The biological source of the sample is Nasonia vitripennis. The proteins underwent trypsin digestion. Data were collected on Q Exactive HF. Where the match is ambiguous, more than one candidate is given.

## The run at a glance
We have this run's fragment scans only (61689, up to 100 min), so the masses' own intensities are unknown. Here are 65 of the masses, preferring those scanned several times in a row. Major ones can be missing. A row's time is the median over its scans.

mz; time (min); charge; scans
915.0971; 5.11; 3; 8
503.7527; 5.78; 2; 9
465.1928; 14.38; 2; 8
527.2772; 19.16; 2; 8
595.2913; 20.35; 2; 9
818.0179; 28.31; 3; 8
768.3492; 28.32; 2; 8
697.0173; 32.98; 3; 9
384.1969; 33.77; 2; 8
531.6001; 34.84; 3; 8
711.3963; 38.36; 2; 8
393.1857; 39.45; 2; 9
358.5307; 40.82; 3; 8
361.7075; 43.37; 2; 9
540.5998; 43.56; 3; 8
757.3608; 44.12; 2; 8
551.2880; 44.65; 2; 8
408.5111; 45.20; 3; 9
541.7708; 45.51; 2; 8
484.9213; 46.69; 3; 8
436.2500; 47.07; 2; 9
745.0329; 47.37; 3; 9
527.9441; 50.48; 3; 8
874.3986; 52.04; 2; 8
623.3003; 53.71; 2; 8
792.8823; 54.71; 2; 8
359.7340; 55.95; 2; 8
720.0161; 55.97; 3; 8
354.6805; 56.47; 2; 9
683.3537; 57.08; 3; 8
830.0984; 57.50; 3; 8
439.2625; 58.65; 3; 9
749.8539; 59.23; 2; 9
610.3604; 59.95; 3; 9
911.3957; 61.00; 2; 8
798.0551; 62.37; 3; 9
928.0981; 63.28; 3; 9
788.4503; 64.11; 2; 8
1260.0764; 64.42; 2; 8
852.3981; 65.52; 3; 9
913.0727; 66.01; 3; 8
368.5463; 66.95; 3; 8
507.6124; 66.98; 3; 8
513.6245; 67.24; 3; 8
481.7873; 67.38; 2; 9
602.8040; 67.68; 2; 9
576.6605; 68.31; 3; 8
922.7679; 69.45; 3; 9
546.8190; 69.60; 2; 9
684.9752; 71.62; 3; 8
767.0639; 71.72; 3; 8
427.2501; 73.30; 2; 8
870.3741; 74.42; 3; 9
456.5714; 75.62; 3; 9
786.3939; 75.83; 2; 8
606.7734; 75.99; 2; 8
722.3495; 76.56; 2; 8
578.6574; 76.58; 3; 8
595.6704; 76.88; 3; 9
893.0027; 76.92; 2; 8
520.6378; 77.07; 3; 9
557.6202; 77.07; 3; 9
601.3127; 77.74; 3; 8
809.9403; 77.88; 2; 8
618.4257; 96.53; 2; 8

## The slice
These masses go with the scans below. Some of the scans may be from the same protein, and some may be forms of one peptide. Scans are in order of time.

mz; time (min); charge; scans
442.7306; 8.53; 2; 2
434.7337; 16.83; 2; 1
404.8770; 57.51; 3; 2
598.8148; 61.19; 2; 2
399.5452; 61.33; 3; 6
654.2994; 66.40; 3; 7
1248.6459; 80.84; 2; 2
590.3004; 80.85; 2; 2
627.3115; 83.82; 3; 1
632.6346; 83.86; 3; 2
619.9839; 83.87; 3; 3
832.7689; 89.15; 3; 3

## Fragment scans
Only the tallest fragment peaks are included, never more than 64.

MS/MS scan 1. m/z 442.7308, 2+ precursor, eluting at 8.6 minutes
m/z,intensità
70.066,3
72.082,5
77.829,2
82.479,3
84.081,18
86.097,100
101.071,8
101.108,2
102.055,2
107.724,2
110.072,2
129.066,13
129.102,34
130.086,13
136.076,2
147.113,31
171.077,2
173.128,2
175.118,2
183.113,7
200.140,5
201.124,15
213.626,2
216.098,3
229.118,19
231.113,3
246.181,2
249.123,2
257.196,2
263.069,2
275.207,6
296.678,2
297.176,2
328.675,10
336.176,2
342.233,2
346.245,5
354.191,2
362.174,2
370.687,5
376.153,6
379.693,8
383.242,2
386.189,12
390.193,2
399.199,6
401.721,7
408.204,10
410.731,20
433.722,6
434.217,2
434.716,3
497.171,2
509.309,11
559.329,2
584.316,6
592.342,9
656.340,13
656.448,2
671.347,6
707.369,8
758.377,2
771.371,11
Fragment ions:
- 147.113: y(1) +K
- 275.207: y(2) +K
- 346.245: y(3) +A
- 509.309: y(4) +Y
- 656.340: y(5) +M(ox)
- 328.675: y(5)++
- 771.371: y(6) +D
- 386.189: y(6)++
- 229.118: b(2) +LD
- 376.153: b(3) +M(ox)
- 129.102: y(1)-H2O
- 130.086: y(1)-NH3
- 257.196: y(2)-H2O
- 592.342: y(5)-CH4SO
- 296.678: y(5)-CH4SO++
- 707.369: y(6)-CH4SO
- 354.191: y(6)-CH4SO++
- 201.124: a(2)
- 410.731: parent-CH4SO++
- 433.722: parent-H2O++
- 434.217: parent-NH3++
- 200.140: internal AK
- 263.069: internal DM(ox)
- 497.171: internal DM(ox)YA
- 84.081: Imm-K-NH3
- 86.097: Imm-L/I
- 101.108: Imm-K
- 136.076: Imm-Y
Top candidate: LDM(ox)YAKK
Confidence in the match: confident, 99%
Could also be: nothing close

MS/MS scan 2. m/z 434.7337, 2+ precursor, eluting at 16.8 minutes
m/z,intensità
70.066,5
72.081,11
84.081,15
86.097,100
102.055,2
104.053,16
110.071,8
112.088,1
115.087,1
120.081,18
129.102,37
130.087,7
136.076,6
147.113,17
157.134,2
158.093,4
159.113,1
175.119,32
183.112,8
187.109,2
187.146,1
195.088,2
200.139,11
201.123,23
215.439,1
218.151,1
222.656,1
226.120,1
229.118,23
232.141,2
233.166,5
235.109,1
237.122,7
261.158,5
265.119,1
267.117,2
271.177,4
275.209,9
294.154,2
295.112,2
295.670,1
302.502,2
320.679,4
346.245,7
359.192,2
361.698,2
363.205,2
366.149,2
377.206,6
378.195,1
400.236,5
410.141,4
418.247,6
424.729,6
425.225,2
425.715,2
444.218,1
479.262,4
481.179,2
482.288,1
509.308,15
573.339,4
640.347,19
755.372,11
Against scan 1, this peptide measures about 15.99 Da lighter. Shared peaks include scan 1's b(2), y(1), y(2), y(3) and y(4). Moved by the same mass, divided by the ion's charge: that scan's y(5) to 640.347, y(5)++ to 320.679, y(6) to 755.372, y(6)++ to 378.195.
Fragment ions:
- 147.113: y(1) +K
- 275.209: y(2) +K
- 346.245: y(3) +A
- 509.308: y(4) +Y
- 640.347: y(5) +M
- 320.679: y(5)++
- 755.372: y(6) +D
- 378.195: y(6)++
- 229.118: b(2) +LD
- 129.102: y(1)-H2O
- 130.087: y(1)-NH3
- 201.123: a(2)
- 200.139: internal AK
- 235.109: internal YA
- 267.117: internal MY-CO
- 295.112: internal MY
- 363.205: internal YAK
- 366.149: internal MYA
- 410.141: internal DMY
- 481.179: internal DMYA
- 84.081: Imm-K-NH3
- 86.097: Imm-L/I
- 104.053: Imm-M
- 136.076: Imm-Y
Top candidate: LDMYAKK
Confidence in the match: confident, 99%
Could also be: nothing close

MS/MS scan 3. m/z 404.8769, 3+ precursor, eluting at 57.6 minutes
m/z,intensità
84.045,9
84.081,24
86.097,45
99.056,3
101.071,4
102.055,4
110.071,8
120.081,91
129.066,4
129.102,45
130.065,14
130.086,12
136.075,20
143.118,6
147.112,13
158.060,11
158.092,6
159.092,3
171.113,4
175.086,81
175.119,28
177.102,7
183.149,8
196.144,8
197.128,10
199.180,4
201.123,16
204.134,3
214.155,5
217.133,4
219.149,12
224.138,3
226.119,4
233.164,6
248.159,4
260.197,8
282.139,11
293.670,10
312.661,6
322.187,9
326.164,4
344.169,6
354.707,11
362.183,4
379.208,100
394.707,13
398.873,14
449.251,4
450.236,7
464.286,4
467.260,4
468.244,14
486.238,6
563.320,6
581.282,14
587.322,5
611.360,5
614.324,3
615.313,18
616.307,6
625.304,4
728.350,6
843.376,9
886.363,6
Fragment ions:
- 175.119: y(1) +R
- 322.187: y(2) +F
- 379.208: y(3) +G
- 581.282: y(4) +W(ox)
- 728.350: y(5) +F
- 843.376: y(6) +D
- 486.238: y(7)++ +K
- 158.092: y(1)-NH3
- 362.183: y(3)-NH3
- 224.138: b(2)-H2O
- 467.260: b(4)-H2O
- 468.244: b(4)-NH3
- 614.324: b(5)-H2O
- 615.313: b(5)-NH3
- 101.071: a(1)
- 214.155: a(2)
- 398.873: parent-H2O+++
- 84.045: Imm-Q-NH3
- 84.081: Imm-K-NH3
- 86.097: Imm-L/I
- 120.081: Imm-F
- 159.092: Imm-W
Top candidate: QIKDFW(ox)GFR
Confidence in the match: probable, 90%
Could also be: nothing close

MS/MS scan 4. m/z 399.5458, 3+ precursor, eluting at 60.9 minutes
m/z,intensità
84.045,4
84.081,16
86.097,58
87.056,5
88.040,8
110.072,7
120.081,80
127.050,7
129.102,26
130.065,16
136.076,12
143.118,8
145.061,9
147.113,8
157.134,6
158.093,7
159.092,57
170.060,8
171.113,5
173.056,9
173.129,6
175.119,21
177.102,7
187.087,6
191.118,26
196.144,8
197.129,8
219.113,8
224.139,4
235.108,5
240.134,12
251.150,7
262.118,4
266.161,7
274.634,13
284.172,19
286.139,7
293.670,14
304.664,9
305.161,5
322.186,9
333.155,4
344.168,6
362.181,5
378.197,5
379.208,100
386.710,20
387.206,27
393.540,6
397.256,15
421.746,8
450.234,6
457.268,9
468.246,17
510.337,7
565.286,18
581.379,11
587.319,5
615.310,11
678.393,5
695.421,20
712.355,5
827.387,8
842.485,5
Against scan 3, this peptide measures about 15.99 Da lighter. Recurring here: that scan's y(1), y(2) and y(3). Shifted by that mass: that scan's y(4) to 565.286, y(5) to 712.355, y(6) to 827.387.
Fragment ions:
- 175.119: y(1) +R
- 322.186: y(2) +F
- 379.208: y(3) +G
- 565.286: y(4) +W
- 712.355: y(5) +F
- 827.387: y(6) +D
- 158.093: y(1)-NH3
- 305.161: y(2)-NH3
- 362.181: y(3)-NH3
- 274.634: y(4)-NH3++
- 224.139: b(2)-H2O
- 468.246: b(4)-NH3
- 615.310: b(5)-NH3
- 393.540: parent-H2O+++
- 84.045: Imm-Q-NH3
- 84.081: Imm-K-NH3
- 86.097: Imm-L/I
- 88.040: Imm-D
- 120.081: Imm-F
- 159.092: Imm-W
Top candidate: QIKDFWGFR
Confidence in the match: confident, 99%
Could also be: nothing close
Probable second peptide in the scan: DGLAFNAIIHK (3+), giving y(1) 147.113, b(2) 173.056, y(2) 284.172, b(3) 286.139, y(3) 397.256, y(4) 510.337, y(5) 581.379, y(6) 695.421, y(7) 842.485

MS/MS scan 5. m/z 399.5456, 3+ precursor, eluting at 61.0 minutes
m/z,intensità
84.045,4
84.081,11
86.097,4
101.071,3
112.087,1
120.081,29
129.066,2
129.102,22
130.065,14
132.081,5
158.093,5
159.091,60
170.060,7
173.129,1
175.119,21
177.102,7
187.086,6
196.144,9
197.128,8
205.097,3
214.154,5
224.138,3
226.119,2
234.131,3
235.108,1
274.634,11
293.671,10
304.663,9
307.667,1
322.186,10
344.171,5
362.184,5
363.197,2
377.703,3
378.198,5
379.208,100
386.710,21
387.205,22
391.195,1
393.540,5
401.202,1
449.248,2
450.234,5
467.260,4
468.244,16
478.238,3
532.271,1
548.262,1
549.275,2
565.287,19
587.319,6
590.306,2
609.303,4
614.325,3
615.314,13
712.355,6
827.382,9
The same precursor as scan 4 and at about the same time. Shared peaks include scan 4's y(1), y(2), y(3), y(4), y(5) and y(6).
Fragment ions:
- 175.119: y(1) +R
- 322.186: y(2) +F
- 379.208: y(3) +G
- 565.287: y(4) +W
- 712.355: y(5) +F
- 827.382: y(6) +D
- 478.238: y(7)++ +K
- 158.093: y(1)-NH3
- 362.184: y(3)-NH3
- 548.262: y(4)-NH3
- 274.634: y(4)-NH3++
- 224.138: b(2)-H2O
- 467.260: b(4)-H2O
- 468.244: b(4)-NH3
- 234.131: b(4)-H2O++
- 614.325: b(5)-H2O
- 615.314: b(5)-NH3
- 307.667: b(5)-H2O++
- 401.202: b(6)-NH3++
- 101.071: a(1)
- 214.154: a(2)
- 393.540: parent-H2O+++
- 177.102: internal GF-CO
- 205.097: internal GF
- 391.195: internal KDF
- 84.045: Imm-Q-NH3
- 84.081: Imm-K-NH3
- 86.097: Imm-L/I
- 112.087: Imm-R-NH3
- 120.081: Imm-F
- 159.091: Imm-W
Top candidate: QIKDFWGFR
Confidence in the match: confident, 99%
Could also be: nothing close

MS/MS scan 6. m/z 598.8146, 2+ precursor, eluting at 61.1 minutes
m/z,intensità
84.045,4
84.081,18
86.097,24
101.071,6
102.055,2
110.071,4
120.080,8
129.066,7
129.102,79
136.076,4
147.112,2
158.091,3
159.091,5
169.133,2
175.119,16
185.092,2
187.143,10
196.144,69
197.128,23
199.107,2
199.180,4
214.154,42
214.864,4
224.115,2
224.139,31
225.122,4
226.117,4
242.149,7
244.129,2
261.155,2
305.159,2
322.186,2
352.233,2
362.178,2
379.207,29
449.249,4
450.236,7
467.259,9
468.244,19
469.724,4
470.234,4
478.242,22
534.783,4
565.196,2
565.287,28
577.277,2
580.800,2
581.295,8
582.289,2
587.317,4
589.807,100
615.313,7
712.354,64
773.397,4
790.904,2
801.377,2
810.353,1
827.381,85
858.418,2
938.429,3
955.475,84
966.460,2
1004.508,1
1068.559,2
The same neutral mass as scan 5, in a different charge state and at about the same time. Shared peaks include that scan's y(1), y(2), y(3), y(4), y(5), y(6) and y(7)++.
Fragment ions:
- 175.119: y(1) +R
- 322.186: y(2) +F
- 379.207: y(3) +G
- 565.287: y(4) +W
- 712.354: y(5) +F
- 827.381: y(6) +D
- 955.475: y(7) +K
- 478.242: y(7)++
- 1068.559: y(8) +I
- 534.783: y(8)++
- 242.149: b(2) +QI
- 158.091: y(1)-NH3
- 305.159: y(2)-NH3
- 362.178: y(3)-NH3
- 810.353: y(6)-NH3
- 469.724: y(7)-NH3++
- 224.139: b(2)-H2O
- 225.122: b(2)-NH3
- 352.233: b(3)-H2O
- 467.259: b(4)-H2O
- 468.244: b(4)-NH3
- 615.313: b(5)-NH3
- 858.418: b(7)-NH3
- 101.071: a(1)
- 214.154: a(2)
- 589.807: parent-H2O++
- 244.129: internal KD
- 577.277: internal KDFW
- 84.045: Imm-Q-NH3
- 84.081: Imm-K-NH3
- 86.097: Imm-L/I
- 120.080: Imm-F
- 159.091: Imm-W
Top candidate: QIKDFWGFR
Confidence in the match: confident, 99%
Could also be: nothing close

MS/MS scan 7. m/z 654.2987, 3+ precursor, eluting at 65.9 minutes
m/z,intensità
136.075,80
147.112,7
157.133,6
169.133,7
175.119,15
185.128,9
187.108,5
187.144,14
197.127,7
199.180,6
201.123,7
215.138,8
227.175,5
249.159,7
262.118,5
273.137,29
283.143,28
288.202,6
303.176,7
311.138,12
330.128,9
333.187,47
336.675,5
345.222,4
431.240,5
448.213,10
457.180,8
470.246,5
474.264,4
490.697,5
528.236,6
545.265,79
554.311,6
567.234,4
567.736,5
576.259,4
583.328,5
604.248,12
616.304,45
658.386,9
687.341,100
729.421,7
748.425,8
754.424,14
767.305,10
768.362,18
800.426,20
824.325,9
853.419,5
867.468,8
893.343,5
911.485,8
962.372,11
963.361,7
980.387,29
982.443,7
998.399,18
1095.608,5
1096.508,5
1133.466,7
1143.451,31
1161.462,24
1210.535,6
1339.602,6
Fragment ions:
- 175.119: y(1) +R
- 333.187: y(3) +GT
- 448.213: y(4) +D
- 545.265: y(5) +P
- 273.137: y(5)++
- 616.304: y(6) +A
- 687.341: y(7) +A
- 800.426: y(8) +I
- 457.180: b(4)
- 604.248: b(5) +F
- 767.305: b(6) +Y
- 824.325: b(7) +G
- 998.399: b(9) +SS
- 1161.462: b(10) +Y
- 528.236: y(5)-NH3
- 980.387: b(9)-H2O
- 490.697: b(9)-H2O++
- 1143.451: b(10)-H2O
- 576.259: a(5)
- 1133.466: a(10)
- 157.133: internal IA-CO
- 185.128: internal IA
- 283.143: internal FY-CO
- 311.138: internal FY
- 136.075: Imm-Y
Top candidate: DFGHFYGSSYIAAPDGTR
Confidence in the match: confident, 99%
Could also be: nothing close

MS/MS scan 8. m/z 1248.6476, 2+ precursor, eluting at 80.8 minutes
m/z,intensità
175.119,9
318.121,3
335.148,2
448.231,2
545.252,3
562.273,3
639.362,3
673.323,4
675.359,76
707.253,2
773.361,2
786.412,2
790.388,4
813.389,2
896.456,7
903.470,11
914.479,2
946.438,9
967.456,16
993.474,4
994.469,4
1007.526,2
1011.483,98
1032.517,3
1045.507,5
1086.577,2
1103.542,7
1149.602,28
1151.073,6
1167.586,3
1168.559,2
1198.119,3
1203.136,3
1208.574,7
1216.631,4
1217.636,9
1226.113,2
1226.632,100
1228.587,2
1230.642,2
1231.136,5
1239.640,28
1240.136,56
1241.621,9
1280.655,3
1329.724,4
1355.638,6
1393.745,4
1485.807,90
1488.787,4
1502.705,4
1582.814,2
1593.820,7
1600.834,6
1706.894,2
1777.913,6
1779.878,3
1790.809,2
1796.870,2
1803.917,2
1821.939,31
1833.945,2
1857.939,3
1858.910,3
Fragment ions:
- 175.119: y(1) +R
- 335.148: y(2) +C(cam)
- 448.231: y(3) +L
- 562.273: y(4) +N
- 675.359: y(5) +L
- 790.388: y(6) +D
- 903.470: y(7) +I
- 1032.517: y(8) +E
- 1103.542: y(9) +A
- 1216.631: y(10) +I
- 1329.724: y(11) +L
- 1485.807: y(13) +GV
- 1600.834: y(14) +D
- 1857.939: y(16) +QE
- 1007.526: y(17)++ +R
- 1149.602: y(20)++ +GLN
- 1198.119: y(21)++ +P
- 639.362: b(6)
- 896.456: b(8) +QE
- 1011.483: b(9) +D
- 1167.586: b(11) +GV
- 1280.655: b(12) +L
- 1393.745: b(13) +I
- 1593.820: b(15) +AE
- 1706.894: b(16) +I
- 1821.939: b(17) +D
- 318.121: y(2)-NH3
- 545.252: y(4)-NH3
- 773.361: y(6)-NH3
- 1582.814: y(14)-H2O
- 993.474: b(9)-H2O
- 994.469: b(9)-NH3
- 1803.917: b(17)-H2O
- 1239.640: parent-H2O++
- 1240.136: parent-NH3++
Top candidate: TPGLNRQEDGVLIAEIDLNLC(cam)R
Confidence in the match: confident, 99%
Could also be: nothing close

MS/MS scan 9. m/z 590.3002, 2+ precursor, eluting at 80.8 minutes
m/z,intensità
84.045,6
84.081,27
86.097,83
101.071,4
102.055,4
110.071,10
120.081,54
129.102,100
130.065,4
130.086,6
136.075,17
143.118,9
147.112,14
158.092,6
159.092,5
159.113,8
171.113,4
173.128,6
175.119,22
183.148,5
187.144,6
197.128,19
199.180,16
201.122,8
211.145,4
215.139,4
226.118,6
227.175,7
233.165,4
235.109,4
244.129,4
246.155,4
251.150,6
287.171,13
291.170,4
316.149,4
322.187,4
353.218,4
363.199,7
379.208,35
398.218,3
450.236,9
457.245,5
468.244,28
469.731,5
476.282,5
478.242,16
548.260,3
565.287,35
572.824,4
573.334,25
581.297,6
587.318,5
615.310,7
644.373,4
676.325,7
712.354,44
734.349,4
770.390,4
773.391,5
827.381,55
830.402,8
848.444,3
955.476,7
Compared with scan 6, this peptide measures about 17.03 Da lighter. The peaks in common include scan 6's y(1), y(2), y(3), y(4), y(5), y(6), y(7) and y(7)++.
Fragment ions:
- 175.119: y(1) +R
- 322.187: y(2) +F
- 379.208: y(3) +G
- 565.287: y(4) +W
- 712.354: y(5) +F
- 827.381: y(6) +D
- 955.476: y(7) +K
- 478.242: y(7)++
- 353.218: b(3) +(pyro)-QIK
- 468.244: b(4) +D
- 615.310: b(5) +F
- 158.092: y(1)-NH3
- 548.260: y(4)-NH3
- 469.731: y(7)-NH3++
- 450.236: b(4)-H2O
- 84.045: a(1)
- 197.128: a(2)
- 587.318: a(5)
- 581.297: parent-H2O++
- 244.129: internal KD
- 84.081: Imm-K-NH3
- 86.097: Imm-L/I
- 101.071: Imm-Q
- 120.081: Imm-F
- 159.092: Imm-W
Top candidate: (pyro)-QIKDFWGFR
Confidence in the match: confident, 99%
Could also be: nothing close

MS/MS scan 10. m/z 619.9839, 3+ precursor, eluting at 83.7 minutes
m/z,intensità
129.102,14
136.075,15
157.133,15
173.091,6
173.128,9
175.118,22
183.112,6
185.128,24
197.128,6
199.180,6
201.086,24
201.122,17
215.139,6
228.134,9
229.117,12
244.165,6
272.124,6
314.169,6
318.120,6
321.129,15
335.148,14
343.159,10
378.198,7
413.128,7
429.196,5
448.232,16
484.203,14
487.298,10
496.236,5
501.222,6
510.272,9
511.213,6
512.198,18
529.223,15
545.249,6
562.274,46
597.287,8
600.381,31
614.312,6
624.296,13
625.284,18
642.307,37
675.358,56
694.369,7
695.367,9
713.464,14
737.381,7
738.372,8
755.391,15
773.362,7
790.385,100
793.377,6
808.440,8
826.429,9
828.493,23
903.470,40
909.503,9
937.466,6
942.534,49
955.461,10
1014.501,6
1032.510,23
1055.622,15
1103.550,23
Relative to scan 8, this peptide measures about 638.35 Da lighter. The peaks in common include scan 8's y(2), y(3), y(4), y(5), y(6), y(7), y(8) and y(9). Moved by the same mass: that scan's b(11) to 529.223 (b(5) here), b(12) to 642.307 (b(6) here), b(13) to 755.391 (b(7) here), b(15) to 955.461 (b(9) here).
Fragment ions:
- 175.118: y(1) +R
- 335.148: y(2) +C(cam)
- 448.232: y(3) +L
- 562.274: y(4) +N
- 675.358: y(5) +L
- 790.385: y(6) +D
- 903.470: y(7) +I
- 1032.510: y(8) +E
- 1103.550: y(9) +A
- 529.223: b(5)
- 642.307: b(6) +L
- 755.391: b(7) +I
- 826.429: b(8) +A
- 955.461: b(9) +E
- 318.120: y(2)-NH3
- 545.249: y(4)-NH3
- 773.362: y(6)-NH3
- 1014.501: y(8)-H2O
- 413.128: b(4)-NH3
- 511.213: b(5)-H2O
- 512.198: b(5)-NH3
- 624.296: b(6)-H2O
- 625.284: b(6)-NH3
- 737.381: b(7)-H2O
- 937.466: b(9)-H2O
- 614.312: parent-NH3+++
- 157.133: internal IA-CO
- 173.091: internal AE-CO
- 185.128: internal IA
- 201.086: internal AE
- 201.122: internal ID-CO
- 228.134: internal LN
- 229.117: internal ID
- 272.124: internal DGV
- 314.169: internal IAE
- 343.159: internal DLN
- 429.196: internal AEID
Top candidate: QEDGVLIAEIDLNLC(cam)R
Confidence in the match: confident, 99%
Could also be: nothing close

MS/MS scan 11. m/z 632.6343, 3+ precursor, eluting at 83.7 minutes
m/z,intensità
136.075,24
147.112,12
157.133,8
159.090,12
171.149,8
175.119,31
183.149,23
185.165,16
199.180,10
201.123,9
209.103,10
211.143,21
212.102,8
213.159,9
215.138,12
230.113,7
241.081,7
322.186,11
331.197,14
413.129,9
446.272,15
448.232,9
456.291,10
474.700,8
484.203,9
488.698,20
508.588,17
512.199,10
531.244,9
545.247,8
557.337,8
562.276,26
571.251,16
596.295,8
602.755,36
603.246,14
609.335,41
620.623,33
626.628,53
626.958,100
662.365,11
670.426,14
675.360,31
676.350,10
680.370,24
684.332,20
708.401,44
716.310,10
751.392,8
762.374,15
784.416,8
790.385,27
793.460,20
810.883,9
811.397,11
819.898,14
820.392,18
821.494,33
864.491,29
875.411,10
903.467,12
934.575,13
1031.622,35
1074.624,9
Compared with scan 10, this peptide measures about 37.95 Da heavier. The peaks in common include scan 10's y(1), y(3), y(4), y(5), y(6) and y(7).
Fragment ions:
- 175.119: y(1) +R
- 448.232: y(3) +LC(cam)
- 562.276: y(4) +N
- 675.360: y(5) +L
- 790.385: y(6) +D
- 903.467: y(7) +I
- 571.251: y(9)++ +AE(ca)
- 684.332: y(11)++ +LI
- 762.374: y(13)++ +GV
- 508.588: y(13)+++
- 819.898: y(14)++ +D
- 545.247: y(4)-NH3
- 810.883: y(14)-H2O++
- 875.411: y(15)-H2O++
- 241.081: b(2)-NH3
- 413.129: b(4)-NH3
- 512.199: b(5)-NH3
- 230.113: a(2)
- 626.628: parent-H2O+++
- 626.958: parent-NH3+++
- 820.392: y(14)++ iso1
Top candidate: QEDGVLIAEIDLNLC(cam)R + a calcium ion in place of two protons (+37.947 Da) (site open)
Confidence in the match: probable, 90%
Could also be: nothing close

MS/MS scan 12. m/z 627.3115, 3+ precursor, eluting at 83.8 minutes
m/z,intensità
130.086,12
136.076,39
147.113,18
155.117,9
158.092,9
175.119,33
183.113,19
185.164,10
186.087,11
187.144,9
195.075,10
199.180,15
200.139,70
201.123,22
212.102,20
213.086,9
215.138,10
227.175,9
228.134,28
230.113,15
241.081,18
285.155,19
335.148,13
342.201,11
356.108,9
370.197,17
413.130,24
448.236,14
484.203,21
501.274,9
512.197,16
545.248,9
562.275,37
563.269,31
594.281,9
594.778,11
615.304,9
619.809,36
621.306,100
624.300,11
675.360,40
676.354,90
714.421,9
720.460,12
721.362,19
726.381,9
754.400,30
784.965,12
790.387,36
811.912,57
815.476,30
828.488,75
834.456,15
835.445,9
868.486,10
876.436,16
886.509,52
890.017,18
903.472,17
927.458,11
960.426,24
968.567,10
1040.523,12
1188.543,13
Relative to scan 10, the neutral mass is about 21.98 Da heavier. Recurring here: scan 10's y(1), y(2), y(3), y(4), y(5), y(6) and y(7).
Fragment ions:
- 175.119: y(1) +R
- 335.148: y(2) +C(cam)
- 448.236: y(3) +L
- 562.275: y(4) +N
- 675.360: y(5) +L
- 790.387: y(6) +D
- 903.472: y(7) +I
- 563.269: y(9)++ +AE(na)
- 619.809: y(10)++ +I
- 676.354: y(11)++ +L
- 754.400: y(13)++ +GV
- 811.912: y(14)++ +D
- 876.436: y(15)++ +E
- 158.092: y(1)-NH3
- 545.248: y(4)-NH3
- 241.081: b(2)-NH3
- 356.108: b(3)-NH3
- 413.130: b(4)-NH3
- 512.197: b(5)-NH3
- 624.300: b(6)-H2O
- 960.426: b(9)-NH3
- 1188.543: b(11)-NH3
- 230.113: a(2)
- 621.306: parent-H2O+++
- 199.180: internal LI-CO
- 200.139: internal LN-CO
- 227.175: internal LI
- 228.134: internal LN
- 342.201: internal IDL
Top candidate: QEDGVLIAEIDLNLC(cam)R plus a sodium ion in place of a proton (+21.982 Da), site not determined
Confidence in the match: probable, 90%
Could also be: nothing close

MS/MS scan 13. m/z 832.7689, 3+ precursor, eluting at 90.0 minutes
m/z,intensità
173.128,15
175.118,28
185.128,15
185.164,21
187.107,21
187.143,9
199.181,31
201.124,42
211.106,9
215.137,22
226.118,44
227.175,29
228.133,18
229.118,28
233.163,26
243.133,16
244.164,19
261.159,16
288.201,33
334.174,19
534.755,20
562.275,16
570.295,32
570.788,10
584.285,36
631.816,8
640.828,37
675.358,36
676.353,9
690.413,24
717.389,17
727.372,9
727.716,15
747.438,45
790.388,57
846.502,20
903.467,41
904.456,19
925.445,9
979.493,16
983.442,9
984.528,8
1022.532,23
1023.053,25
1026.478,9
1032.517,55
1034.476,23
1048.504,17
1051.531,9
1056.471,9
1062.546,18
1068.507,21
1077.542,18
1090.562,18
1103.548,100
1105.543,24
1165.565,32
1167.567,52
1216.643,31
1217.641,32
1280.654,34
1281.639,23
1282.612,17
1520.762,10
The same neutral mass as scan 8, in a different charge state, but 9 min later. Recurring here: that scan's y(1), y(4), y(5), y(6), y(7), y(8), y(9) and y(10).
Fragment ions:
- 175.118: y(1) +R
- 562.275: y(4) +NLC(cam)
- 675.358: y(5) +L
- 790.388: y(6) +D
- 903.467: y(7) +I
- 1032.517: y(8) +E
- 1103.548: y(9) +A
- 1216.643: y(10) +I
- 1068.507: b(10)
- 534.755: b(10)++
- 1167.567: b(11) +V
- 584.285: b(11)++
- 1280.654: b(12) +L
- 640.828: b(12)++
- 631.816: b(12)-H2O++
- 228.133: a(3)
- 1217.641: y(10) iso1
Top candidate: TPGLNRQEDGVLIAEIDLNLC(cam)R
Confidence in the match: probable, 90%
Could also be: nothing close

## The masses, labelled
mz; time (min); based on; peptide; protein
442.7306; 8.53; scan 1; LDM(ox)YAKK; Beta-ureidopropionase (A0A7M7G229)
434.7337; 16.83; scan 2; LDMYAKK; Beta-ureidopropionase (A0A7M7G229)
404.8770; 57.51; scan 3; QIKDFW(ox)GFR; Beta-ureidopropionase (A0A7M7G229)
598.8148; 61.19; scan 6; QIKDFWGFR; Beta-ureidopropionase (A0A7M7G229)
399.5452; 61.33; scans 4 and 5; QIKDFWGFR; Beta-ureidopropionase (A0A7M7G229)
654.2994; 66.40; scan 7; DFGHFYGSSYIAAPDGTR; Beta-ureidopropionase (A0A7M7G229)
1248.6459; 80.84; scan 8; TPGLNRQEDGVLIAEIDLNLC(cam)R; Beta-ureidopropionase (A0A7M7G229)
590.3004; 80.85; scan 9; (pyro)-QIKDFWGFR; Beta-ureidopropionase (A0A7M7G229)
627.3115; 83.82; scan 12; QEDGVLIAEIDLNLC(cam)R + a sodium ion in place of a proton (+21.982 Da) (site open); Beta-ureidopropionase (A0A7M7G229)
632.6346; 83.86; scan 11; QEDGVLIAEIDLNLC(cam)R, carrying a calcium ion in place of two protons (+37.947 Da) at an undetermined site; Beta-ureidopropionase (A0A7M7G229)
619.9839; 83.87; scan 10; QEDGVLIAEIDLNLC(cam)R; Beta-ureidopropionase (A0A7M7G229)
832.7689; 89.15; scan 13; TPGLNRQEDGVLIAEIDLNLC(cam)R; Beta-ureidopropionase (A0A7M7G229)

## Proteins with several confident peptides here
- Scans 1, 2, 3, 4, 5, 6, 7, 8, 9, 10, 11, 12 and 13: 5 peptides of Beta-ureidopropionase (100114526, A0A7M7G229). These scans cover residues 313-361 and 366-372 of its 388 residues.